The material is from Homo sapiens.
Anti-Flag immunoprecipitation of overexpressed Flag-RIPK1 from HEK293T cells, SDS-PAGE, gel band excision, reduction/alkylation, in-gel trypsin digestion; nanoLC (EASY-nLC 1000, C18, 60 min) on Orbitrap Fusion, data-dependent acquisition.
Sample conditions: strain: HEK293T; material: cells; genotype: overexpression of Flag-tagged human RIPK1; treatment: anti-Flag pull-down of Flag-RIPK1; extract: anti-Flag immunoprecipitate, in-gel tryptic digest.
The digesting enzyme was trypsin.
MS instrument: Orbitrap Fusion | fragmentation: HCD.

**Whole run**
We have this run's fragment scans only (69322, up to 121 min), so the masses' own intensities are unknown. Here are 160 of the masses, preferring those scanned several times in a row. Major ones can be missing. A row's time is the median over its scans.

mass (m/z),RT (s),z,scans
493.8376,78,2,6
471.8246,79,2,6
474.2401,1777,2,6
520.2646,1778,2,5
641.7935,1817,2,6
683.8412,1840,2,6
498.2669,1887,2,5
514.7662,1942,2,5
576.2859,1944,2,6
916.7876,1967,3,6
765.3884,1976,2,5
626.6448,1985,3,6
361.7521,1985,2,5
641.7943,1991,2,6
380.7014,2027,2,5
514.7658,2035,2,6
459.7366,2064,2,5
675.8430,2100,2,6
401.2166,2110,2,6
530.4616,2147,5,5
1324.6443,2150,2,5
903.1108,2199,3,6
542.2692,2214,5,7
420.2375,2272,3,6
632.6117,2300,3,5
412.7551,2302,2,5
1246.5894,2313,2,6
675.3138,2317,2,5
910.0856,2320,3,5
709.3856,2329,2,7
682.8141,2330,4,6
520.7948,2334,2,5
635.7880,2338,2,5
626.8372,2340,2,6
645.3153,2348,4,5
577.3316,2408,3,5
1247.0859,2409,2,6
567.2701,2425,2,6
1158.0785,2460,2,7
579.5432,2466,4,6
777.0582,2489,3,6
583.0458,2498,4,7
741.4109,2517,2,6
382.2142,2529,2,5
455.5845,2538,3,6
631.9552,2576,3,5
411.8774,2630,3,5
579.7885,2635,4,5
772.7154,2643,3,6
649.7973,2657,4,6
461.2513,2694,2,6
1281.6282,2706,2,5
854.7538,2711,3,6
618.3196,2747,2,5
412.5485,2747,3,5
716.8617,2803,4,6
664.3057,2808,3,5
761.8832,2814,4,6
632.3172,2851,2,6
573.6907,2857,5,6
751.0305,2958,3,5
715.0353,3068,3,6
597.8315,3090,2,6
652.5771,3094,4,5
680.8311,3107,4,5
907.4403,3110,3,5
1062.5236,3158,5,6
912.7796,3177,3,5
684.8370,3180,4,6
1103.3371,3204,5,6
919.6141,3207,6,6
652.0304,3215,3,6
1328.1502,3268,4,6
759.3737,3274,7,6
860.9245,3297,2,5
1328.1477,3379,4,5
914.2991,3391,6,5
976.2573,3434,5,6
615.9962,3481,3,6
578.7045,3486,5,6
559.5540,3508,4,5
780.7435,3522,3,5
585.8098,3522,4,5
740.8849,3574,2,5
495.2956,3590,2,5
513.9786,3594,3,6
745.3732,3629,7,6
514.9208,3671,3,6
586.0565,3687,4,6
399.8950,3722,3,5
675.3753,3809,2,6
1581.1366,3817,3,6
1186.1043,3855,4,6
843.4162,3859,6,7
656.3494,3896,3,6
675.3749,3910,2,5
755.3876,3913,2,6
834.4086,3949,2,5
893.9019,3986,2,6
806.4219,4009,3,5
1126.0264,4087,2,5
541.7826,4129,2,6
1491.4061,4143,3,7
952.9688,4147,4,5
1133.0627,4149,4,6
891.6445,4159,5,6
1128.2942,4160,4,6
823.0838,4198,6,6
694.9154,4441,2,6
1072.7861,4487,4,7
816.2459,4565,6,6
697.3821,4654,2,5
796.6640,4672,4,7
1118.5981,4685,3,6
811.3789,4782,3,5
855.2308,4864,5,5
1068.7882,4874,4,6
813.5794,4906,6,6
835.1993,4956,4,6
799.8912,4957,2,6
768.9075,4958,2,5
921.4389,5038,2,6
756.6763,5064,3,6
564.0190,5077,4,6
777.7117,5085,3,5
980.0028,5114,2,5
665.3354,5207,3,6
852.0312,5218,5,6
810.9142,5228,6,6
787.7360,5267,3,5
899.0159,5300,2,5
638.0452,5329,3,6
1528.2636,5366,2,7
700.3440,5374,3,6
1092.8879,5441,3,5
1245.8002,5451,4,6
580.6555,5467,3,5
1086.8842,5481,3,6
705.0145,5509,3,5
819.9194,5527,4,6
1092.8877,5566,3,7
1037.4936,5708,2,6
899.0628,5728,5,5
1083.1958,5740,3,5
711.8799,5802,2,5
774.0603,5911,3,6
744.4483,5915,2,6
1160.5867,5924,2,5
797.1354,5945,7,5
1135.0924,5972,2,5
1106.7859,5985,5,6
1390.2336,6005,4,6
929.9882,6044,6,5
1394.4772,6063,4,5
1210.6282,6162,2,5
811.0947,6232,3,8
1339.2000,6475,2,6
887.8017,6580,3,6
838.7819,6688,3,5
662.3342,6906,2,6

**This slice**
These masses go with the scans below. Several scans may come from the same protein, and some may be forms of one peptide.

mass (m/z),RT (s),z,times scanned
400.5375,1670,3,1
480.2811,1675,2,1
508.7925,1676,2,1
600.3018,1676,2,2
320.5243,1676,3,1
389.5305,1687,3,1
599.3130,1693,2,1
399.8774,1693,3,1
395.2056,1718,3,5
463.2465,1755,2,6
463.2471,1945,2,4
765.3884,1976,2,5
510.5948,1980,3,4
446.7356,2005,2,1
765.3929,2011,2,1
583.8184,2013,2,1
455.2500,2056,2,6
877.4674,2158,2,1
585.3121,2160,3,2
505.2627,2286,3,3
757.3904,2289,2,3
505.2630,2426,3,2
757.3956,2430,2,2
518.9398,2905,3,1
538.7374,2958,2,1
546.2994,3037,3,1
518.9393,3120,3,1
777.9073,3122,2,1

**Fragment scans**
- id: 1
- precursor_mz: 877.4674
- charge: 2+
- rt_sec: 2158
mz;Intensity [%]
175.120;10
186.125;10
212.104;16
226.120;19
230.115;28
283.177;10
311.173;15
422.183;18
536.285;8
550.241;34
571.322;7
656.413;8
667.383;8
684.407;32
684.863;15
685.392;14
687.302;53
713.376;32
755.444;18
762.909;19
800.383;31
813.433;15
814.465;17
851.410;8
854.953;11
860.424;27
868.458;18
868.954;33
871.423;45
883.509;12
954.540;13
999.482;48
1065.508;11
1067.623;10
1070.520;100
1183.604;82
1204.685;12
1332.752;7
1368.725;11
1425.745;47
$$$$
Annotated peaks:
- 175.120: y1
- 422.183: y3
- 550.241: y4
- 687.302: y5
- 800.383: y6
- 871.423: y7
- 999.482: y8
- 1070.520: y9
- 1183.604: y10
- 1368.725: y11
- 684.863: y11++
- 1425.745: y12
- 713.376: y12++
- 762.909: y13++
- 813.433: y14++
- 230.115: b3
- 571.322: b6
- 684.407: b7
- 755.444: b8
- 883.509: b9
- 954.540: b10
- 1067.623: b11
- 1204.685: b12
- 1332.752: b13
- 212.104: b3-H2O
- 311.173: b4-H2O
- 667.383: b7-NH3
- 656.413: a7
- 868.458: precursor-H2O++
- 868.954: precursor-NH3++
Rank 1: GATVGK[Carbamidomethyl]LAQALHQC[Carbamidomethyl]SR (prob. 90%)
From: Receptor-interacting serine/threonine-protein kinase 1 (RIPK1, Q13546)

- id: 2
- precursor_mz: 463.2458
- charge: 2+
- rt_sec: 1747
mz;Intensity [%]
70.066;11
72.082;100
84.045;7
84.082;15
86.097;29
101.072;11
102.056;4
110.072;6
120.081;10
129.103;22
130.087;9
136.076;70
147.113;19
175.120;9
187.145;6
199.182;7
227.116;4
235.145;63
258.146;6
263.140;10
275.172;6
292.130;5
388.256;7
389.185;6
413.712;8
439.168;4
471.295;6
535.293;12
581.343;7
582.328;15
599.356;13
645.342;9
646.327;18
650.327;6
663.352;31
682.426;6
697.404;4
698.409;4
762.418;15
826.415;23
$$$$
Annotated peaks:
- 147.113: y1
- 275.172: y2
- 388.256: y3
- 535.293: y4
- 663.352: y5
- 826.415: y6
- 413.712: y6++
- 263.140: b2
- 129.103: y1-H2O
- 130.087: y1-NH3
- 258.146: y2-NH3
- 471.295: y4-CH4SO
- 599.356: y5-CH4SO
- 646.327: y5-NH3
- 762.418: y6-CH4SO
- 235.145: a2
- 292.130: YQ internal
- 389.185: QM[Oxidation]L internal
- 439.168: YQM[Oxidation] internal
- 72.082: Imm-V
- 84.045: Imm-Q-NH3
- 84.082: Imm-K-NH3
- 86.097: Imm-L/I
- 101.072: Imm-Q
- 136.076: Imm-Y
Rank 1: VYQM[Oxidation]LQK (prob. 99%)
From: Receptor-interacting serine/threonine-protein kinase 1 (RIPK1, Q13546)

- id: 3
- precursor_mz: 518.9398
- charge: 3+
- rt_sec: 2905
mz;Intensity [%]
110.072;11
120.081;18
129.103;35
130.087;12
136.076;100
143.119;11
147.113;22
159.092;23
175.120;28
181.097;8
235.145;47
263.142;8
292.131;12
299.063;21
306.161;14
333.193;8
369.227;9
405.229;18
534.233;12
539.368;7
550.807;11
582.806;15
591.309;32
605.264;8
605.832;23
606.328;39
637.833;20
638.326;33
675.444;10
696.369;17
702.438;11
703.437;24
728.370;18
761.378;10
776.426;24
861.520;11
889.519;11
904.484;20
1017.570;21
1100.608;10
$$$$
Relative to scan 2, the neutral mass is about 629.32 Da heavier. Shared peaks include scan 2's b2. Shifted by that mass, divided by the ion's charge: scan 2's y1 to 776.426 (y5 here), y2 to 904.484 (y6 here), y3 to 1017.570 (y7 here), y6++ to 728.370 (y10++ here).
Annotated peaks:
- 175.120: y1
- 306.161: y2
- 405.229: y3
- 591.309: y4
- 776.426: y5
- 904.484: y6
- 1017.570: y7
- 582.806: y8++
- 728.370: y10++
- 263.142: b2
- 1100.608: y8-CH4SO
- 550.807: y8-CH4SO++
- 638.326: y9-NH3++
- 696.369: y10-CH4SO++
- 235.145: a2
- 292.131: YQ internal
- 136.076: Imm-Y
- 159.092: Imm-W
Rank 1: VYQM[Oxidation]LQK[Carbamidomethyl]WVMR (prob. 90%)
From: Receptor-interacting serine/threonine-protein kinase 1 (RIPK1, Q13546)

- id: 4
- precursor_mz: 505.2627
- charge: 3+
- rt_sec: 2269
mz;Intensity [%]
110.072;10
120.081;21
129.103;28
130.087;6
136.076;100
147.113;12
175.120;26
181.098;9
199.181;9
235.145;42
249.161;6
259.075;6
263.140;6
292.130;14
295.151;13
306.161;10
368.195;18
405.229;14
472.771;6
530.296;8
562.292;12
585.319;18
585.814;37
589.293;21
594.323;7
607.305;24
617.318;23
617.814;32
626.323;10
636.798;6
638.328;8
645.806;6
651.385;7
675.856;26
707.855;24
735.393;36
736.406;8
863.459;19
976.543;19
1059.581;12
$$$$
Against scan 3, this peptide measures about 41.03 Da lighter. Shared peaks include scan 3's b2 and y1. Shifted by that mass, divided by the ion's charge: that scan's y5 to 735.393, y6 to 863.459, y7 to 976.543, y8++ to 562.292, y10++ to 707.855.
Annotated peaks:
- 175.120: y1
- 607.305: y4
- 735.393: y5
- 863.459: y6
- 976.543: y7
- 562.292: y8++
- 626.323: y9++
- 707.855: y10++
- 263.140: b2
- 589.293: y4-H2O
- 1059.581: y8-CH4SO
- 530.296: y8-CH4SO++
- 594.323: y9-CH4SO++
- 617.814: y9-NH3++
- 675.856: y10-CH4SO++
- 235.145: a2
- 292.130: YQ internal
- 136.076: Imm-Y
Rank 1: VYQM[Oxidation]LQKWVM[Oxidation]R (prob. 65%); VYQM[Oxidation]LQKW[Oxidation]VMR (prob. 35%)
The fragments leave the site open.
From: Receptor-interacting serine/threonine-protein kinase 1 (RIPK1, Q13546)

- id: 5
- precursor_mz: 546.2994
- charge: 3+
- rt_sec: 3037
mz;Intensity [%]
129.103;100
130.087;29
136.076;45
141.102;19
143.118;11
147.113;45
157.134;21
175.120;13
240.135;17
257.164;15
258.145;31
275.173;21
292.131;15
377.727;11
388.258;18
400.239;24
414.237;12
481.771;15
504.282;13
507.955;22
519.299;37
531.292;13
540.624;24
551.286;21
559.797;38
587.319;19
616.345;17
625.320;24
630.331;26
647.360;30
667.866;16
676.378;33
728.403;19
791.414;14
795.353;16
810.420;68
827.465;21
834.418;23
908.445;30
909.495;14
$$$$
Annotated peaks:
- 147.113: y1
- 275.173: y2
- 388.258: y3
- 519.299: y4
- 647.360: y5
- 810.420: y6
- 909.495: y7
- 676.378: y10++
- 507.955: y12+++
- 728.403: b6
- 827.465: b7
- 414.237: b7++
- 559.797: b9++
- 625.320: b10++
- 129.103: y1-H2O
- 130.087: y1-NH3
- 257.164: y2-H2O
- 630.331: y5-NH3
- 667.866: y10-NH3++
- 551.286: b9-NH3++
- 258.145: a3
- 540.624: precursor-NH3+++
- 292.131: YQ internal
- 136.076: Imm-Y
Rank 1: DGLK[Carbamidomethyl]EKVYQMLQK (prob. 45%); DGLKEK[Carbamidomethyl]VYQMLQK (prob. 25%)
The fragments leave the site open.
From: Receptor-interacting serine/threonine-protein kinase 1 (RIPK1, Q13546), if the peptide is right

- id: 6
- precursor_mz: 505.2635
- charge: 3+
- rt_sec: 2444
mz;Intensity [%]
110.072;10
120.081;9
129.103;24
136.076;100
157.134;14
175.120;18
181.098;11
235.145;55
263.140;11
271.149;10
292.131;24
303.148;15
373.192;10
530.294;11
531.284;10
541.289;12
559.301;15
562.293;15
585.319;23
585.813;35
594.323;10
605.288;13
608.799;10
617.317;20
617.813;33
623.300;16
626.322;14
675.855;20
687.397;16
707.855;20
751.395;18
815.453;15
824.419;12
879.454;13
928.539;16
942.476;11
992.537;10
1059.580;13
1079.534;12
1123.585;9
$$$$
Compared with scan 3, the neutral mass is about 41.03 Da lighter. The peaks in common include scan 3's b2 and y1. Shifted by that mass, divided by the ion's charge: that scan's y8++ to 562.293, y10++ to 707.855.
Annotated peaks:
- 175.120: y1
- 623.300: y4
- 751.395: y5
- 879.454: y6
- 992.537: y7
- 1123.585: y8
- 562.293: y8++
- 626.322: y9++
- 707.855: y10++
- 263.140: b2
- 559.301: y4-CH4SO
- 605.288: y4-H2O
- 687.397: y5-CH4SO
- 815.453: y6-CH4SO
- 928.539: y7-CH4SO
- 1059.580: y8-CH4SO
- 530.294: y8-CH4SO++
- 594.323: y9-CH4SO++
- 617.813: y9-NH3++
- 675.855: y10-CH4SO++
- 373.192: b3-H2O
- 617.317: b5-H2O
- 235.145: a2
- 292.131: YQ internal
- 136.076: Imm-Y
Rank 1: VYQMLQKW[Oxidation]VM[Oxidation]R (prob. 75%)
From: Receptor-interacting serine/threonine-protein kinase 1 (RIPK1, Q13546), if the peptide is right

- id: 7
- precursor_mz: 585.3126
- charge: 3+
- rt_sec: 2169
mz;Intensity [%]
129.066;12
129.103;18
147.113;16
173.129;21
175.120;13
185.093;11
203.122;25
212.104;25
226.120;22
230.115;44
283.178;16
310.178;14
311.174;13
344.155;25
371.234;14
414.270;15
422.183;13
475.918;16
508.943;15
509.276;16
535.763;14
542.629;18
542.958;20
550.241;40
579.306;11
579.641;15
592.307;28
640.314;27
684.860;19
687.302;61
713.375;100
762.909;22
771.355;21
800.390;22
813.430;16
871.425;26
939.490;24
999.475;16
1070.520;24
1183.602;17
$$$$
Same neutral mass as scan 1, in a different charge state and at about the same time. The peaks in common include scan 1's y7, y8, y9, y10, y11++, y12++, y13++ and y14++.
Annotated peaks:
- 175.120: y1
- 422.183: y3
- 550.241: y4
- 687.302: y5
- 344.155: y5++
- 800.390: y6
- 871.425: y7
- 999.475: y8
- 1070.520: y9
- 535.763: y9++
- 1183.602: y10
- 592.307: y10++
- 684.860: y11++
- 713.375: y12++
- 762.909: y13++
- 508.943: y13+++
- 813.430: y14++
- 129.066: b2
- 230.115: b3
- 212.104: b3-H2O
- 311.174: b4-H2O
- 579.306: precursor-H2O+++
- 579.641: precursor-NH3+++
- 509.276: y13+++ isotope
Rank 1: GATVGK[Carbamidomethyl]LAQALHQC[Carbamidomethyl]SR (prob. 90%)
From: Receptor-interacting serine/threonine-protein kinase 1 (RIPK1, Q13546)

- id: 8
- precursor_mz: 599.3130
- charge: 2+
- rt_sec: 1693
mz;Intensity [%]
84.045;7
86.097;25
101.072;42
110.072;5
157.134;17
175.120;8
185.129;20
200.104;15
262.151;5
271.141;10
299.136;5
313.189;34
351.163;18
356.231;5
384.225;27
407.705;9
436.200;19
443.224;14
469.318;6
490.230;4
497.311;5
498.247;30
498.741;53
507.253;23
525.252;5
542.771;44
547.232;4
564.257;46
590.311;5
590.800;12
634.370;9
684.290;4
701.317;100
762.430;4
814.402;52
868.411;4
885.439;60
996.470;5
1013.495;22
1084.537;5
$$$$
Annotated peaks:
- 175.120: y1
- 262.151: y2
- 436.200: y3
- 564.257: y4
- 701.317: y5
- 351.163: y5++
- 814.402: y6
- 407.705: y6++
- 885.439: y7
- 443.224: y7++
- 1013.495: y8
- 507.253: y8++
- 1084.537: y9
- 542.771: y9++
- 185.129: b2
- 313.189: b3
- 384.225: b4
- 497.311: b5
- 634.370: b6
- 762.430: b7
- 547.232: y4-NH3
- 684.290: y5-NH3
- 868.411: y7-NH3
- 996.470: y8-NH3
- 498.247: y8-H2O++
- 498.741: y8-NH3++
- 157.134: a2
- 356.231: a4
- 469.318: a5
- 590.311: precursor-H2O++
- 590.800: precursor-NH3++
- 200.104: AQ internal
- 271.141: AQA internal
- 84.045: Imm-Q-NH3
- 86.097: Imm-L/I
- 101.072: Imm-Q
- 110.072: Imm-H
Rank 1: LAQALHQC[Propionamide]SR (prob. 90%)
From: Receptor-interacting serine/threonine-protein kinase 1 (RIPK1, Q13546)

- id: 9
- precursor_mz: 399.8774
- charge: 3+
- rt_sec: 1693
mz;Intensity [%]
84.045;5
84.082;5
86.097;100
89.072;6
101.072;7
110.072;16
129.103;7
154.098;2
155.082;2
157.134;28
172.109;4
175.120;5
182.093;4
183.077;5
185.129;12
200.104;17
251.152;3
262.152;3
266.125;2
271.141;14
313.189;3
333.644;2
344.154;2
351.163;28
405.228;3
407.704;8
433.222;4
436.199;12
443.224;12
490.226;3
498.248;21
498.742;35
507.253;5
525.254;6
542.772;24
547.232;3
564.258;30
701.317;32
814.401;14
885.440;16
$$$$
The same neutral mass as scan 8, at another charge and at about the same time. Shared peaks include scan 8's y5, y5++, y6, y6++, y7, y7++, y8++ and y9++.
Annotated peaks:
- 175.120: y1
- 262.152: y2
- 436.199: y3
- 564.258: y4
- 701.317: y5
- 351.163: y5++
- 814.401: y6
- 407.704: y6++
- 885.440: y7
- 443.224: y7++
- 507.253: y8++
- 542.772: y9++
- 185.129: b2
- 313.189: b3
- 547.232: y4-NH3
- 498.248: y8-H2O++
- 498.742: y8-NH3++
- 157.134: a2
- 172.109: AQ-CO internal
- 200.104: AQ internal
- 251.152: LH internal
- 266.125: HQ internal
- 271.141: AQA internal
- 84.045: Imm-Q-NH3
- 86.097: Imm-L/I
- 101.072: Imm-Q
- 110.072: Imm-H
Rank 1: LAQALHQC[Propionamide]SR (prob. 75%)
From: Receptor-interacting serine/threonine-protein kinase 1 (RIPK1, Q13546), if the peptide is right

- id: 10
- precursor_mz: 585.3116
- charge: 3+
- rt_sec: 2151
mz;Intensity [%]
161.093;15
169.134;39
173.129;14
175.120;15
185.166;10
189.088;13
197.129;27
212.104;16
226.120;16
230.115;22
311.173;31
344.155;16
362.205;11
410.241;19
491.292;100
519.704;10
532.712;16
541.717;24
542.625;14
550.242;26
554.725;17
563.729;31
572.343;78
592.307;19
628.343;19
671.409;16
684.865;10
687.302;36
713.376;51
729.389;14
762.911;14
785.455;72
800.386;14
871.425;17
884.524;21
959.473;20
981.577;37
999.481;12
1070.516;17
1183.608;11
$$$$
Same precursor as scan 7 and at about the same time. Shared peaks include scan 7's y7, y8, y9, y10, y10++, y11++, y12++ and y13++.
Annotated peaks:
- 175.120: y1
- 550.242: y4
- 687.302: y5
- 344.155: y5++
- 800.386: y6
- 871.425: y7
- 999.481: y8
- 1070.516: y9
- 1183.608: y10
- 592.307: y10++
- 684.865: y11++
- 713.376: y12++
- 762.911: y13++
- 542.625: y14+++
- 230.115: b3
- 212.104: b3-H2O
- 311.173: b4-H2O
Rank 1: GATVGK[Carbamidomethyl]LAQALHQC[Carbamidomethyl]SR (prob. 90%)
From: Receptor-interacting serine/threonine-protein kinase 1 (RIPK1, Q13546)

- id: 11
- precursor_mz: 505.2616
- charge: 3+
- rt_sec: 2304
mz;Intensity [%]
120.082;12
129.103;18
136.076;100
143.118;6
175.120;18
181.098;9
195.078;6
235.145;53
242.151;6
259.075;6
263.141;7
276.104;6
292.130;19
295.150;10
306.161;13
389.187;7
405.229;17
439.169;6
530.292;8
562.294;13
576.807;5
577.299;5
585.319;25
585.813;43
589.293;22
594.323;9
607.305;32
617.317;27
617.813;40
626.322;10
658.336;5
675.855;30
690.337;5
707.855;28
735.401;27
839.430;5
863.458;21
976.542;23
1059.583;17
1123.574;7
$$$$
Against scan 3, this peptide measures about 41.03 Da lighter. Shared peaks include that scan's b2 and y1. Shifted by that mass, divided by the ion's charge: scan 3's y5 to 735.401, y6 to 863.458, y7 to 976.542, y8++ to 562.294, y10++ to 707.855.
Annotated peaks:
- 175.120: y1
- 607.305: y4
- 735.401: y5
- 863.458: y6
- 976.542: y7
- 1123.574: y8
- 562.294: y8++
- 626.322: y9++
- 707.855: y10++
- 263.141: b2
- 589.293: y4-H2O
- 1059.583: y8-CH4SO
- 530.292: y8-CH4SO++
- 594.323: y9-CH4SO++
- 617.813: y9-NH3++
- 675.855: y10-CH4SO++
- 235.145: a2
- 242.151: LQ internal
- 276.104: QM[Oxidation] internal
- 292.130: YQ internal
- 389.187: QM[Oxidation]L internal
- 439.169: YQM[Oxidation] internal
- 136.076: Imm-Y
Rank 1: VYQM[Oxidation]LQKWVM[Oxidation]R (prob. 60%); VYQM[Oxidation]LQKW[Oxidation]VMR (prob. 40%)
The fragments leave the site open.
From: Receptor-interacting serine/threonine-protein kinase 1 (RIPK1, Q13546)

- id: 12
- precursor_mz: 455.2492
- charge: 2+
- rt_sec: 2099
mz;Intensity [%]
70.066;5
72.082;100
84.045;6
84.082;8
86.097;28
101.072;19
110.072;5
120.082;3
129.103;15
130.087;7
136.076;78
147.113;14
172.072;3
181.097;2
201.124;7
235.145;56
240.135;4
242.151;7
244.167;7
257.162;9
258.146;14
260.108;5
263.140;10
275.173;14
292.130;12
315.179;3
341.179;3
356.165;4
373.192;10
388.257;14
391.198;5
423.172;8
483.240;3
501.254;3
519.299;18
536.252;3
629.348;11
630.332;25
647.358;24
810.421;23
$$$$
Compared with scan 2, the neutral mass is about 15.99 Da lighter. The peaks in common include that scan's b2, y1, y2 and y3. Moved by the same mass: that scan's y4 to 519.299, y5 to 647.358, y6 to 810.421.
Annotated peaks:
- 147.113: y1
- 275.173: y2
- 388.257: y3
- 519.299: y4
- 647.358: y5
- 810.421: y6
- 263.140: b2
- 391.198: b3
- 129.103: y1-H2O
- 130.087: y1-NH3
- 257.162: y2-H2O
- 258.146: y2-NH3
- 630.332: y5-NH3
- 373.192: b3-H2O
- 235.145: a2
- 242.151: LQ internal
- 260.108: QM internal
- 292.130: YQ internal
- 423.172: YQM internal
- 501.254: QMLQ internal
- 536.252: YQML internal
- 72.082: Imm-V
- 84.045: Imm-Q-NH3
- 84.082: Imm-K-NH3
- 86.097: Imm-L/I
- 101.072: Imm-Q
- 136.076: Imm-Y
Rank 1: VYQMLQK (prob. 99%)
From: Receptor-interacting serine/threonine-protein kinase 1 (RIPK1, Q13546)

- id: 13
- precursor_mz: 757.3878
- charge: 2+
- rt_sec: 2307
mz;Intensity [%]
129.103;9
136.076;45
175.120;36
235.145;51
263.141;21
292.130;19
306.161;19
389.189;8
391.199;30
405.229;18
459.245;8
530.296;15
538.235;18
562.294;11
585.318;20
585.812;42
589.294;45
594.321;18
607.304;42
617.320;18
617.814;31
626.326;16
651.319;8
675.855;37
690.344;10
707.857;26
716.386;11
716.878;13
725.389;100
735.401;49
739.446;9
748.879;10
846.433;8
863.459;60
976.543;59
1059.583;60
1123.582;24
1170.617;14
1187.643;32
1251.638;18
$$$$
Against scan 3, this peptide measures about 41.04 Da lighter. Shared peaks include that scan's b2 and y1. Moved by the same mass, divided by the ion's charge: scan 3's y5 to 735.401, y6 to 863.459, y7 to 976.543, y8++ to 562.294, y10++ to 707.857.
Annotated peaks:
- 175.120: y1
- 607.304: y4
- 735.401: y5
- 863.459: y6
- 976.543: y7
- 1123.582: y8
- 562.294: y8++
- 1251.638: y9
- 626.326: y9++
- 707.857: y10++
- 263.141: b2
- 391.199: b3
- 538.235: b4
- 651.319: b5
- 589.294: y4-H2O
- 846.433: y6-NH3
- 1059.583: y8-CH4SO
- 530.296: y8-CH4SO++
- 1187.643: y9-CH4SO
- 594.321: y9-CH4SO++
- 617.814: y9-NH3++
- 675.855: y10-CH4SO++
- 235.145: a2
- 725.389: precursor-CH4SO++
- 748.879: precursor-NH3++
- 292.130: YQ internal
- 389.189: QM[Oxidation]L internal
- 136.076: Imm-Y
Rank 1: VYQM[Oxidation]LQKWVM[Oxidation]R (prob. 70%); VYQM[Oxidation]LQKW[Oxidation]VMR (prob. 25%)
The fragments leave the site open.
From: Receptor-interacting serine/threonine-protein kinase 1 (RIPK1, Q13546)

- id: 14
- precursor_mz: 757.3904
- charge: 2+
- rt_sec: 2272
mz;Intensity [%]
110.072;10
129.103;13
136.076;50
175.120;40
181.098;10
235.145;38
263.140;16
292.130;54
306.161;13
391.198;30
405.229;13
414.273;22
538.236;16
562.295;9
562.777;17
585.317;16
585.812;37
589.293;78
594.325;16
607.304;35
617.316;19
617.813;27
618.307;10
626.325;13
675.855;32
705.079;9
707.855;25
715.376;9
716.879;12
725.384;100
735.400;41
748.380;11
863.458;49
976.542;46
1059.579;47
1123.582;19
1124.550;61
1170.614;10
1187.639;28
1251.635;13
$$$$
Against scan 3, the neutral mass is about 41.03 Da lighter. Shared peaks include scan 3's b2 and y1. Moved by the same mass, divided by the ion's charge: scan 3's y5 to 735.400, y6 to 863.458, y7 to 976.542, y8++ to 562.295, y10++ to 707.855.
Annotated peaks:
- 175.120: y1
- 607.304: y4
- 735.400: y5
- 863.458: y6
- 976.542: y7
- 1123.582: y8
- 562.295: y8++
- 1251.635: y9
- 626.325: y9++
- 707.855: y10++
- 263.140: b2
- 391.198: b3
- 538.236: b4
- 589.293: y4-H2O
- 1059.579: y8-CH4SO
- 1187.639: y9-CH4SO
- 594.325: y9-CH4SO++
- 617.813: y9-NH3++
- 675.855: y10-CH4SO++
- 715.376: b6-CH4SO
- 235.145: a2
- 748.380: precursor-H2O++
- 292.130: YQ internal
- 136.076: Imm-Y
Rank 1: VYQM[Oxidation]LQKWVM[Oxidation]R (prob. 75%); VYQM[Oxidation]LQKW[Oxidation]VMR (prob. 25%)
The fragments leave the site open.
From: Receptor-interacting serine/threonine-protein kinase 1 (RIPK1, Q13546)

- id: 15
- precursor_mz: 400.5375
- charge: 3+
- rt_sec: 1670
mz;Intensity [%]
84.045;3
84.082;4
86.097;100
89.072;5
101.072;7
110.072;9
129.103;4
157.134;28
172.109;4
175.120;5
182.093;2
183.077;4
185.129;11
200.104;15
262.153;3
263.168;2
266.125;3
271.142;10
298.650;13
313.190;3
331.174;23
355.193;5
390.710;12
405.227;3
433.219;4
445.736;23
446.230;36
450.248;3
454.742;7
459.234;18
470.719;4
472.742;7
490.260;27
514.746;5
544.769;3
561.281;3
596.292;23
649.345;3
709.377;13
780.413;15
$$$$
Annotated peaks: none made
Rank 1: no confident match

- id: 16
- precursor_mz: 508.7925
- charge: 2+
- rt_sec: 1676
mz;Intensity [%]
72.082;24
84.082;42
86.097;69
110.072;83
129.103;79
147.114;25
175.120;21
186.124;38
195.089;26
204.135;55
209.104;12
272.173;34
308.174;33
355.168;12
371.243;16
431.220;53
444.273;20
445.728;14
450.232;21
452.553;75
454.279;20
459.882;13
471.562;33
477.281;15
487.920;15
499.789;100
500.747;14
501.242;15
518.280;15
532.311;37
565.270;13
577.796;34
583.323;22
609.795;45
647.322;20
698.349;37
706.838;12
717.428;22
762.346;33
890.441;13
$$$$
Annotated peaks:
- 147.114: y1
- 204.135: y2
- 532.311: y6
- 717.428: y7
- 444.273: y9++
- 129.103: y1-H2O
- 186.124: y2-H2O
- 499.789: precursor-H2O++
- 72.082: Imm-V
- 84.082: Imm-K-NH3
- 86.097: Imm-L/I
Rank 1: EGIK[Carbamidomethyl]GATVGK (prob. 75%)
From: Receptor-interacting serine/threonine-protein kinase 1 (RIPK1, Q13546), if the peptide is right

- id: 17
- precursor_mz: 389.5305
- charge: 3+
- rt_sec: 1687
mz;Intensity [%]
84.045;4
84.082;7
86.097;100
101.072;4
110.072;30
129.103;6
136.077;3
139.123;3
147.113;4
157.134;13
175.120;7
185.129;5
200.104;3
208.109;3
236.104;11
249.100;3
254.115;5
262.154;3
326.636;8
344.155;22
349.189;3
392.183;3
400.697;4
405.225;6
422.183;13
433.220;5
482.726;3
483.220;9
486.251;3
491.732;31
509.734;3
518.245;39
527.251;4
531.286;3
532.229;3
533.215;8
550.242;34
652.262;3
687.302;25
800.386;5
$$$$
Compared with scan 8, the neutral mass is about 31.04 Da lighter. The peaks in common include scan 8's b2, y1 and y2. Moved by the same mass, divided by the ion's charge: scan 8's y8++ to 491.732, y9++ to 527.251.
Annotated peaks:
- 175.120: y1
- 262.154: y2
- 422.183: y3
- 550.242: y4
- 687.302: y5
- 344.155: y5++
- 800.386: y6
- 400.697: y6++
- 491.732: y8++
- 527.251: y9++
- 185.129: b2
- 532.229: y4-H2O
- 533.215: y4-NH3
- 392.183: y6-NH3++
- 482.726: y8-H2O++
- 483.220: y8-NH3++
- 518.245: y9-H2O++
- 349.189: b4-H2O
- 157.134: a2
- 254.115: AQ[Ammonia-loss]A internal
- 433.220: Q[Ammonia-loss]ALH internal
- 84.045: Imm-Q-NH3
- 86.097: Imm-L/I
- 101.072: Imm-Q
- 110.072: Imm-H
Rank 1: LAQ[Ammonia-loss]ALHQC[Carbamidomethyl]SR (prob. 75%)
From: Receptor-interacting serine/threonine-protein kinase 1 (RIPK1, Q13546), if the peptide is right

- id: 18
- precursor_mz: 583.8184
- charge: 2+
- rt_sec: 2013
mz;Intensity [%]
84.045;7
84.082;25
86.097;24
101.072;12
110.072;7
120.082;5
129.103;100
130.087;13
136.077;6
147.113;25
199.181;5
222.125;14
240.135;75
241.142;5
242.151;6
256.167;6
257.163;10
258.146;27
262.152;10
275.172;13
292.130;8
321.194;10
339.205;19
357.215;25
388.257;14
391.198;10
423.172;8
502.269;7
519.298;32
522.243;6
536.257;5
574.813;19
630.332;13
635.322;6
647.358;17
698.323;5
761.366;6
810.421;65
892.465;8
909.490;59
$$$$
Relative to scan 12, the neutral mass is about 257.14 Da heavier. The peaks in common include scan 12's y1, y2, y3, y4, y5 and y6.
Annotated peaks:
- 147.113: y1
- 275.172: y2
- 388.257: y3
- 519.298: y4
- 647.358: y5
- 810.421: y6
- 909.490: y7
- 258.146: b2
- 357.215: b3
- 892.465: b7
- 129.103: y1-H2O
- 130.087: y1-NH3
- 257.163: y2-H2O
- 240.135: b2-H2O
- 339.205: b3-H2O
- 502.269: b4-H2O
- 630.332: b5-H2O
- 761.366: b6-H2O
- 574.813: precursor-H2O++
- 242.151: LQ internal
- 292.130: YQ internal
- 391.198: VYQ internal
- 423.172: YQM internal
- 522.243: VYQM internal
- 536.257: YQML internal
- 84.045: Imm-E-H2O
- 84.082: Imm-K-NH3
- 86.097: Imm-L/I
- 101.072: Imm-Q
- 136.077: Imm-Y
Rank 1: EKVYQMLQK (prob. 99%)
From: Receptor-interacting serine/threonine-protein kinase 1 (RIPK1, Q13546)

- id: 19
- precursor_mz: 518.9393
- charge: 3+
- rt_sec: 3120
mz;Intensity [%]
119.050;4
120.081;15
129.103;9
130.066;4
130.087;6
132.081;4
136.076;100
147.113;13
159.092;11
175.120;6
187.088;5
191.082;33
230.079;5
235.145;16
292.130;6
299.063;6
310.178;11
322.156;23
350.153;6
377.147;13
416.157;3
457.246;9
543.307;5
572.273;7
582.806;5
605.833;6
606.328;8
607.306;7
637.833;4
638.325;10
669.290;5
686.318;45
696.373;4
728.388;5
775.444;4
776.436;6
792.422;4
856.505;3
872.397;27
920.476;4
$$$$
Annotated peaks:
- 175.120: y1
- 322.156: y2
- 607.306: y4
- 792.422: y5
- 920.476: y6
- 582.806: y8++
- 543.307: y4-CH4SO
- 638.325: y9-NH3++
- 235.145: a2
- 136.076: Imm-Y
- 159.092: Imm-W
Rank 1: VYQMLQK[Carbamidomethyl]WVM[Oxidation]R (prob. 90%)
From: Receptor-interacting serine/threonine-protein kinase 1 (RIPK1, Q13546)

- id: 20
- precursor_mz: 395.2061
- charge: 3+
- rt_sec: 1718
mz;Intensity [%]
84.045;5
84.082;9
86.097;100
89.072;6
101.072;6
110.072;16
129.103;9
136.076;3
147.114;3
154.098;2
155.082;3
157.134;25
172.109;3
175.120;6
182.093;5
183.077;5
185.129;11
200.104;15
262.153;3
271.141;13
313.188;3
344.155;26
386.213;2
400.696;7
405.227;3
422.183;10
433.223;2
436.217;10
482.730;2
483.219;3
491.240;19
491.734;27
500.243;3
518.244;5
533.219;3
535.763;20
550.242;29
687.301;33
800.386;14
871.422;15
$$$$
Against scan 8, this peptide measures about 14.01 Da lighter. Shared peaks include that scan's b2, b3, y1 and y2. Moved by the same mass, divided by the ion's charge: that scan's y3 to 422.183, y4 to 550.242, y5 to 687.301, y5++ to 344.155, y6 to 800.386.
Annotated peaks:
- 175.120: y1
- 262.153: y2
- 422.183: y3
- 550.242: y4
- 687.301: y5
- 344.155: y5++
- 800.386: y6
- 400.696: y6++
- 871.422: y7
- 436.217: y7++
- 500.243: y8++
- 535.763: y9++
- 185.129: b2
- 313.188: b3
- 533.219: y4-NH3
- 491.240: y8-H2O++
- 491.734: y8-NH3++
- 157.134: a2
- 172.109: AQ-CO internal
- 200.104: AQ internal
- 271.141: AQA internal
- 84.045: Imm-Q-NH3
- 86.097: Imm-L/I
- 101.072: Imm-Q
- 110.072: Imm-H
Rank 1: LAQALHQC[Carbamidomethyl]SR (prob. 99%)
From: Receptor-interacting serine/threonine-protein kinase 1 (RIPK1, Q13546)

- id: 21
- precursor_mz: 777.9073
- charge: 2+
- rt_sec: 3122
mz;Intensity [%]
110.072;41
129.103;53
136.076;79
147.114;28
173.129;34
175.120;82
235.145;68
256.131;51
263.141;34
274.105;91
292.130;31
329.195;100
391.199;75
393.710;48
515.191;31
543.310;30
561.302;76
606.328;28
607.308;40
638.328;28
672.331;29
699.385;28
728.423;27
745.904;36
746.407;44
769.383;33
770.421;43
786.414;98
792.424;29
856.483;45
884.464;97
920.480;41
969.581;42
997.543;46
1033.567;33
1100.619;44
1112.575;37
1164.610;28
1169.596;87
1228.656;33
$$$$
The same neutral mass as scan 19, at another charge and at about the same time. Shared peaks include that scan's y1, y4, y5 and y6.
Annotated peaks:
- 175.120: y1
- 607.308: y4
- 792.424: y5
- 920.480: y6
- 1033.567: y7
- 1164.610: y8
- 263.141: b2
- 391.199: b3
- 543.310: y4-CH4SO
- 728.423: y5-CH4SO
- 856.483: y6-CH4SO
- 638.328: y9-NH3++
- 235.145: a2
- 745.904: precursor-CH4SO++
- 136.076: Imm-Y
- 746.407: precursor-CH4SO++ isotope
Rank 1: VYQMLQK[Carbamidomethyl]WVM[Oxidation]R (prob. 75%); VYQMLQK[Carbamidomethyl]W[Oxidation]VMR (prob. 15%)
The fragments leave the site open.
From: Receptor-interacting serine/threonine-protein kinase 1 (RIPK1, Q13546)

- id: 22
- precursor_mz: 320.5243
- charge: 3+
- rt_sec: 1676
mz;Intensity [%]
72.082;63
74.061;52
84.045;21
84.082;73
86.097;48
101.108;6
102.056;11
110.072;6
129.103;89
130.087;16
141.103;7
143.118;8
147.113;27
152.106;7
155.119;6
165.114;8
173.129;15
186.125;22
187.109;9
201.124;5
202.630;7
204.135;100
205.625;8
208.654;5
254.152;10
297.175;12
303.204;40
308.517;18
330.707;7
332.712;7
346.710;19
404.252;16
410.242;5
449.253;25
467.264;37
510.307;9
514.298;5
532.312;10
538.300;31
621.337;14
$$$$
Annotated peaks:
- 147.113: y1
- 74.061: y1++
- 204.135: y2
- 303.204: y3
- 152.106: y3++
- 404.252: y4
- 202.630: y4++
- 532.312: y6
- 330.707: y7++
- 129.103: y1-H2O
- 130.087: y1-NH3
- 186.125: y2-H2O
- 187.109: y2-NH3
- 514.298: y6-H2O
- 410.242: b4-H2O
- 205.625: b4-H2O++
- 467.264: b5-H2O
- 538.300: b6-H2O
- 102.056: a1
- 173.129: TV-CO internal
- 201.124: TV internal
- 72.082: Imm-V
- 84.045: Imm-E-H2O
- 84.082: Imm-K-NH3
- 86.097: Imm-L/I
- 101.108: Imm-K
Rank 1: EGIKGATVGK (prob. 99%)
From: Receptor-interacting serine/threonine-protein kinase 1 (RIPK1, Q13546)

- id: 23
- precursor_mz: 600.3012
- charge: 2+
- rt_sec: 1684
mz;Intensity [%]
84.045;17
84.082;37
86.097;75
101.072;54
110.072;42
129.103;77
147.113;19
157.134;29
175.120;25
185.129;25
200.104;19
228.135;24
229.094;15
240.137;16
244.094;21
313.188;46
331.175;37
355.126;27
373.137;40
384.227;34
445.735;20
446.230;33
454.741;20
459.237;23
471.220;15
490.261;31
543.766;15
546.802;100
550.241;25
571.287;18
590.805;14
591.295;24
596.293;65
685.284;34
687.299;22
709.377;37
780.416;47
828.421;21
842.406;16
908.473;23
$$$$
Annotated peaks:
- 175.120: y1
- 550.241: y4
- 543.766: y9++
- 185.129: b2
- 313.188: b3
- 384.227: b4
- 685.284: y5-H2O
- 157.134: a2
- 591.295: precursor-H2O++
- 84.045: Imm-Q-NH3
- 86.097: Imm-L/I
- 101.072: Imm-Q
- 110.072: Imm-H
Rank 1: LAQALH[Oxidation]QC[Carbamidomethyl]SR (prob. 40%)
From: Receptor-interacting serine/threonine-protein kinase 1 (RIPK1, Q13546), if the peptide is right

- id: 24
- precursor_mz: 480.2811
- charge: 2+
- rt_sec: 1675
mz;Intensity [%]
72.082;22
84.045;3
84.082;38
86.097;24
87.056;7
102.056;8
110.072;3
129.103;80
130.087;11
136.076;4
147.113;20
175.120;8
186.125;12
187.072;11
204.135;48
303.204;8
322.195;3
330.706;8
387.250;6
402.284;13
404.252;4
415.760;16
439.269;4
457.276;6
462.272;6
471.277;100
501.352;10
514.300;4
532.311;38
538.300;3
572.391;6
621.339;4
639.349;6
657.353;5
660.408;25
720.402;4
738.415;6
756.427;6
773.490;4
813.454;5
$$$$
Same neutral mass as scan 22, at another charge and at about the same time. The peaks in common include scan 22's y1, y2, y3, y4, y6 and y7++.
Annotated peaks:
- 147.113: y1
- 204.135: y2
- 303.204: y3
- 404.252: y4
- 532.311: y6
- 660.408: y7
- 330.706: y7++
- 773.490: y8
- 387.250: y8++
- 415.760: y9++
- 187.072: b2
- 657.353: b7
- 756.427: b8
- 813.454: b9
- 129.103: y1-H2O
- 130.087: y1-NH3
- 186.125: y2-H2O
- 457.276: y5-H2O
- 514.300: y6-H2O
- 322.195: y7-NH3++
- 538.300: b6-H2O
- 639.349: b7-H2O
- 738.415: b8-H2O
- 102.056: a1
- 471.277: precursor-H2O++
- 72.082: Imm-V
- 84.045: Imm-E-H2O
- 84.082: Imm-K-NH3
- 86.097: Imm-L/I
Rank 1: EGIKGATVGK (prob. 99%)
From: Receptor-interacting serine/threonine-protein kinase 1 (RIPK1, Q13546)

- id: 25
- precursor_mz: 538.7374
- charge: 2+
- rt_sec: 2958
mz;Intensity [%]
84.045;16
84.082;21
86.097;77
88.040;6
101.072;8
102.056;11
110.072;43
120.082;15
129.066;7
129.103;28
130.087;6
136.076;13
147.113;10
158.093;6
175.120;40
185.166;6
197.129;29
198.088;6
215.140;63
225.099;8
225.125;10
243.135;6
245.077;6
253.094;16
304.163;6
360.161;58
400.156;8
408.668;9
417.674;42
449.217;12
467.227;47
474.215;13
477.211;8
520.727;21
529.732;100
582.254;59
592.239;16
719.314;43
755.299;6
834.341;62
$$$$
Annotated peaks:
- 175.120: y1
- 304.163: y2
- 467.227: y3
- 582.254: y4
- 719.314: y5
- 360.161: y5++
- 834.341: y6
- 417.674: y6++
- 474.215: y7++
- 243.135: b2
- 158.093: y1-NH3
- 449.217: y3-H2O
- 408.668: y6-H2O++
- 225.125: b2-H2O
- 477.211: b4-H2O
- 592.239: b5-H2O
- 755.299: b6-H2O
- 102.056: a1
- 215.140: a2
- 529.732: precursor-H2O++
- 225.099: DH-CO internal
- 253.094: DH internal
- 84.045: Imm-E-H2O
- 86.097: Imm-L/I
- 88.040: Imm-D
- 110.072: Imm-H
- 136.076: Imm-Y
Rank 1: EIDHDYER (prob. 99%)
From: Receptor-interacting serine/threonine-protein kinase 1 (RIPK1, Q13546)

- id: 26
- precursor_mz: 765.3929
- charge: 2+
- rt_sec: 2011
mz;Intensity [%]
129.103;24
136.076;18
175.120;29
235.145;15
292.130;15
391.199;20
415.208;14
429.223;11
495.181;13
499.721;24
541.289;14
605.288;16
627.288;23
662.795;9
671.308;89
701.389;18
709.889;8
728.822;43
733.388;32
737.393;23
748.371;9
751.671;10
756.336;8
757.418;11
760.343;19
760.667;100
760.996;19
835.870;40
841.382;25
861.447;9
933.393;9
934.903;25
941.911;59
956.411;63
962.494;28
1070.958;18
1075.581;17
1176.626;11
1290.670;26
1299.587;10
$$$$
Annotated peaks: none made
Rank 1: no reliable match

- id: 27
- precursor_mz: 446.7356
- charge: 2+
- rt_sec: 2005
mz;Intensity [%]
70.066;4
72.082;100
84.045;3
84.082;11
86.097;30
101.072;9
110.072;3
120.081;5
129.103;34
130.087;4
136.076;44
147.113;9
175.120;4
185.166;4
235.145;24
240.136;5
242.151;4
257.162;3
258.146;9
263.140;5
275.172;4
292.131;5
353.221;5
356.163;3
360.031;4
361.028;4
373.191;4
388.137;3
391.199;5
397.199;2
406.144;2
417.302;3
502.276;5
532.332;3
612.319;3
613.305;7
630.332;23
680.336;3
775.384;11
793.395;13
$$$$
Annotated peaks:
- 147.113: y1
- 258.146: y2
- 502.276: y4
- 630.332: y5
- 793.395: y6
- 397.199: y6++
- 263.140: b2
- 391.199: b3
- 129.103: y1-H2O
- 130.087: y1-NH3
- 240.136: y2-H2O
- 353.221: y3-H2O
- 613.305: y5-NH3
- 373.191: b3-H2O
- 235.145: a2
- 292.131: YQ internal
- 356.163: MLQ[Ammonia-loss] internal
- 72.082: Imm-V
- 84.045: Imm-Q-NH3
- 84.082: Imm-K-NH3
- 86.097: Imm-L/I
- 101.072: Imm-Q
- 136.076: Imm-Y
Rank 1: VYQMLQ[Ammonia-loss]K (prob. 35%)
From: Receptor-interacting serine/threonine-protein kinase 1 (RIPK1, Q13546), if the peptide is right

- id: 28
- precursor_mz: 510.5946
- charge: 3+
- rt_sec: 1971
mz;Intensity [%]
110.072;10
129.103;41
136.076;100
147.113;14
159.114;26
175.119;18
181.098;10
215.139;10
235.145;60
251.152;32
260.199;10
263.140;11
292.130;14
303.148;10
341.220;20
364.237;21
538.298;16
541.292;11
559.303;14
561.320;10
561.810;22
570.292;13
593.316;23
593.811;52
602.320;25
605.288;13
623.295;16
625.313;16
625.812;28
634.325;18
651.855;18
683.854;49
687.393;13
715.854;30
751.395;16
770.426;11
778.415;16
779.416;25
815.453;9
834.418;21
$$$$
Annotated peaks:
- 175.119: y1
- 623.295: y4
- 751.395: y5
- 570.292: y8++
- 634.325: y9++
- 715.854: y10++
- 263.140: b2
- 605.288: y4-H2O
- 602.320: y9-CH4SO++
- 625.812: y9-NH3++
- 683.854: y10-CH4SO++
- 235.145: a2
- 136.076: Imm-Y
Rank 1: VYQM[Oxidation]LQKWVM[Dioxidation]R (prob. 50%); VYQM[Oxidation]LQKW[Dioxidation]VMR (prob. 40%)
The fragments leave the site open.
From: Receptor-interacting serine/threonine-protein kinase 1 (RIPK1, Q13546)

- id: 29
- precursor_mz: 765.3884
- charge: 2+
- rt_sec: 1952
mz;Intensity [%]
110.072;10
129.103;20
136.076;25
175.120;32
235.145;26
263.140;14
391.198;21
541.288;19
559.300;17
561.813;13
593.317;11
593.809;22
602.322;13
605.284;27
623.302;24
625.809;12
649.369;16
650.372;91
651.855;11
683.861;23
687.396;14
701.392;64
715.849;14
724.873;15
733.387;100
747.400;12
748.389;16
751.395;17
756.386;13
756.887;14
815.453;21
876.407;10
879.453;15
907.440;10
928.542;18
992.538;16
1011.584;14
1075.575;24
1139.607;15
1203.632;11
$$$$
Annotated peaks:
- 175.120: y1
- 623.302: y4
- 751.395: y5
- 879.453: y6
- 992.538: y7
- 715.849: y10++
- 263.140: b2
- 391.198: b3
- 605.284: y4-H2O
- 1075.575: y8-CH4SO
- 1203.632: y9-CH4SO
- 625.809: y9-NH3++
- 235.145: a2
- 733.387: precursor-CH4SO++
- 756.386: precursor-H2O++
- 136.076: Imm-Y
- 756.887: precursor-H2O++ isotope
Rank 1: VYQM[Oxidation]LQKW[Dioxidation]VMR (prob. 45%); VYQM[Oxidation]LQKWVM[Dioxidation]R (prob. 45%)
The fragments leave the site open.
From: Receptor-interacting serine/threonine-protein kinase 1 (RIPK1, Q13546)

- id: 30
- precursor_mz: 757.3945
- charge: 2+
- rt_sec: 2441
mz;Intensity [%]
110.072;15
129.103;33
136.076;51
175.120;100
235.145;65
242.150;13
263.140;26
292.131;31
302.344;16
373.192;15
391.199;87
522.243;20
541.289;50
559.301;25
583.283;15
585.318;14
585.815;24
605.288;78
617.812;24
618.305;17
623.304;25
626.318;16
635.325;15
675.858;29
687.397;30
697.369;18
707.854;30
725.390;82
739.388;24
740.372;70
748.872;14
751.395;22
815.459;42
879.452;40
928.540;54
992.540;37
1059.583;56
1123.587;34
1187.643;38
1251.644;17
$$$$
Against scan 19, this peptide measures about 41.02 Da lighter. The peaks in common include that scan's y1. Shifted by that mass: scan 19's y5 to 751.395, y6 to 879.452.
Annotated peaks:
- 175.120: y1
- 623.304: y4
- 751.395: y5
- 879.452: y6
- 992.540: y7
- 1123.587: y8
- 1251.644: y9
- 626.318: y9++
- 707.854: y10++
- 263.140: b2
- 391.199: b3
- 522.243: b4
- 635.325: b5
- 559.301: y4-CH4SO
- 605.288: y4-H2O
- 687.397: y5-CH4SO
- 815.459: y6-CH4SO
- 928.540: y7-CH4SO
- 1059.583: y8-CH4SO
- 1187.643: y9-CH4SO
- 617.812: y9-NH3++
- 675.858: y10-CH4SO++
- 373.192: b3-H2O
- 618.305: b5-NH3
- 235.145: a2
- 725.390: precursor-CH4SO++
- 748.872: precursor-NH3++
- 242.150: LQ internal
- 292.131: YQ internal
- 136.076: Imm-Y
Rank 1: VYQMLQKW[Oxidation]VM[Oxidation]R (prob. 75%)
From: Receptor-interacting serine/threonine-protein kinase 1 (RIPK1, Q13546), if the peptide is right

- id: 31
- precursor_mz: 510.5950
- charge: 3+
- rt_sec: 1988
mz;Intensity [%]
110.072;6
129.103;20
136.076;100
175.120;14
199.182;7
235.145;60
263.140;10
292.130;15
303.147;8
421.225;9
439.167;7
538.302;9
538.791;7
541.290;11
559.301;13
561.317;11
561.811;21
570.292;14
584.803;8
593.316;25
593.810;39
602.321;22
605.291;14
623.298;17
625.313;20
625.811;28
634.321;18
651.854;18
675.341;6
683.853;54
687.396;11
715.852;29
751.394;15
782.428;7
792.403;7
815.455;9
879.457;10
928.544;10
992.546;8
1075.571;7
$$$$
Annotated peaks:
- 175.120: y1
- 623.298: y4
- 751.394: y5
- 879.457: y6
- 992.546: y7
- 570.292: y8++
- 634.321: y9++
- 715.852: y10++
- 263.140: b2
- 605.291: y4-H2O
- 1075.571: y8-CH4SO
- 602.321: y9-CH4SO++
- 625.811: y9-NH3++
- 683.853: y10-CH4SO++
- 235.145: a2
- 292.130: YQ internal
- 439.167: YQM[Oxidation] internal
- 136.076: Imm-Y
Rank 1: VYQM[Oxidation]LQKWVM[Dioxidation]R (prob. 45%); VYQM[Oxidation]LQKW[Dioxidation]VMR (prob. 40%)
The fragments leave the site open.
From: Receptor-interacting serine/threonine-protein kinase 1 (RIPK1, Q13546)

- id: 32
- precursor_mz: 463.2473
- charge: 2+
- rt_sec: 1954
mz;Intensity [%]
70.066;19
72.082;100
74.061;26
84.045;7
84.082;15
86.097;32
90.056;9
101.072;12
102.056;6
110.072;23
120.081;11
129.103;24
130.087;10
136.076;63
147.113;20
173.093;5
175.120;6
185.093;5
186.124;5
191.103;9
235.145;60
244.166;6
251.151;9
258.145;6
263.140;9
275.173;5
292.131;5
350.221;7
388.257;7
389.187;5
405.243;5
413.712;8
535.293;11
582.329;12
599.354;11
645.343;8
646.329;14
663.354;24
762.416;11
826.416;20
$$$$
The same precursor as scan 2, but 3 min later. Shared peaks include scan 2's b2, y1, y2, y3, y4, y5, y6 and y6++.
Annotated peaks:
- 147.113: y1
- 275.173: y2
- 388.257: y3
- 535.293: y4
- 663.354: y5
- 826.416: y6
- 413.712: y6++
- 263.140: b2
- 129.103: y1-H2O
- 130.087: y1-NH3
- 258.145: y2-NH3
- 599.354: y5-CH4SO
- 646.329: y5-NH3
- 762.416: y6-CH4SO
- 235.145: a2
- 292.131: YQ internal
- 389.187: QM[Oxidation]L internal
- 72.082: Imm-V
- 84.045: Imm-Q-NH3
- 84.082: Imm-K-NH3
- 86.097: Imm-L/I
- 101.072: Imm-Q
- 136.076: Imm-Y
Rank 1: VYQM[Oxidation]LQK (prob. 99%)
From: Receptor-interacting serine/threonine-protein kinase 1 (RIPK1, Q13546)

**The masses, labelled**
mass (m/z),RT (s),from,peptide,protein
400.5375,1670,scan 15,unlabelled,-
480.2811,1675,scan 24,EGIKGATVGK,RIPK1
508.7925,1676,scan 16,EGIK[Carbamidomethyl]GATVGK (uncertain),"RIPK1, if the peptide is right"
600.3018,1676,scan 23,LAQALH[Oxidation]QC[Carbamidomethyl]SR (only a guess),"RIPK1, if the peptide is right"
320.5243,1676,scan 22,EGIKGATVGK,RIPK1
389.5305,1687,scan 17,LAQ[Ammonia-loss]ALHQC[Carbamidomethyl]SR (uncertain),"RIPK1, if the peptide is right"
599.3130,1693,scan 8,LAQALHQC[Propionamide]SR,RIPK1
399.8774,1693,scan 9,LAQALHQC[Propionamide]SR (uncertain),"RIPK1, if the peptide is right"
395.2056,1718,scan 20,LAQALHQC[Carbamidomethyl]SR,RIPK1
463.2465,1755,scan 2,VYQM[Oxidation]LQK,RIPK1
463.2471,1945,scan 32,VYQM[Oxidation]LQK,RIPK1
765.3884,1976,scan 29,VYQM[Oxidation]LQKW[Dioxidation]VMR (site uncertain),RIPK1
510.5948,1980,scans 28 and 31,VYQM[Oxidation]LQKWVM[Dioxidation]R (site uncertain),RIPK1
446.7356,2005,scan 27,VYQMLQ[Ammonia-loss]K (only a guess),"RIPK1, if the peptide is right"
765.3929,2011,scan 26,unlabelled,-
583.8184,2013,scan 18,EKVYQMLQK,RIPK1
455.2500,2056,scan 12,VYQMLQK,RIPK1
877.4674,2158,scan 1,GATVGK[Carbamidomethyl]LAQALHQC[Carbamidomethyl]SR,RIPK1
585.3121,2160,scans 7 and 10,GATVGK[Carbamidomethyl]LAQALHQC[Carbamidomethyl]SR,RIPK1
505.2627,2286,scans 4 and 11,VYQM[Oxidation]LQKWVM[Oxidation]R (site uncertain),RIPK1
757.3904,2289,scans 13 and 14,VYQM[Oxidation]LQKWVM[Oxidation]R (site uncertain),RIPK1
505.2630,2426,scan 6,VYQMLQKW[Oxidation]VM[Oxidation]R (uncertain),"RIPK1, if the peptide is right"
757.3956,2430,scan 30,VYQMLQKW[Oxidation]VM[Oxidation]R (uncertain),"RIPK1, if the peptide is right"
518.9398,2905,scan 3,VYQM[Oxidation]LQK[Carbamidomethyl]WVMR,RIPK1
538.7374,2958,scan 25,EIDHDYER,RIPK1
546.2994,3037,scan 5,DGLK[Carbamidomethyl]EKVYQMLQK (only a guess),"RIPK1, if the peptide is right"
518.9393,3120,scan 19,VYQMLQK[Carbamidomethyl]WVM[Oxidation]R,RIPK1
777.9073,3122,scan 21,VYQMLQK[Carbamidomethyl]WVM[Oxidation]R (site uncertain),RIPK1

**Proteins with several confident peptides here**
- Scans 1, 2, 3, 4, 7, 8, 10, 11, 12, 13, 14, 18, 19, 20, 21, 22, 24, 25, 28, 29, 31 and 32: 7 peptides of Receptor-interacting serine/threonine-protein kinase 1 (RIPK1, Q13546). These scans cover residues 614-621 and 626-658 of its 671 residues. Scans 5, 6, 9, 16, 17, 23, 27 and 30 may belong here too.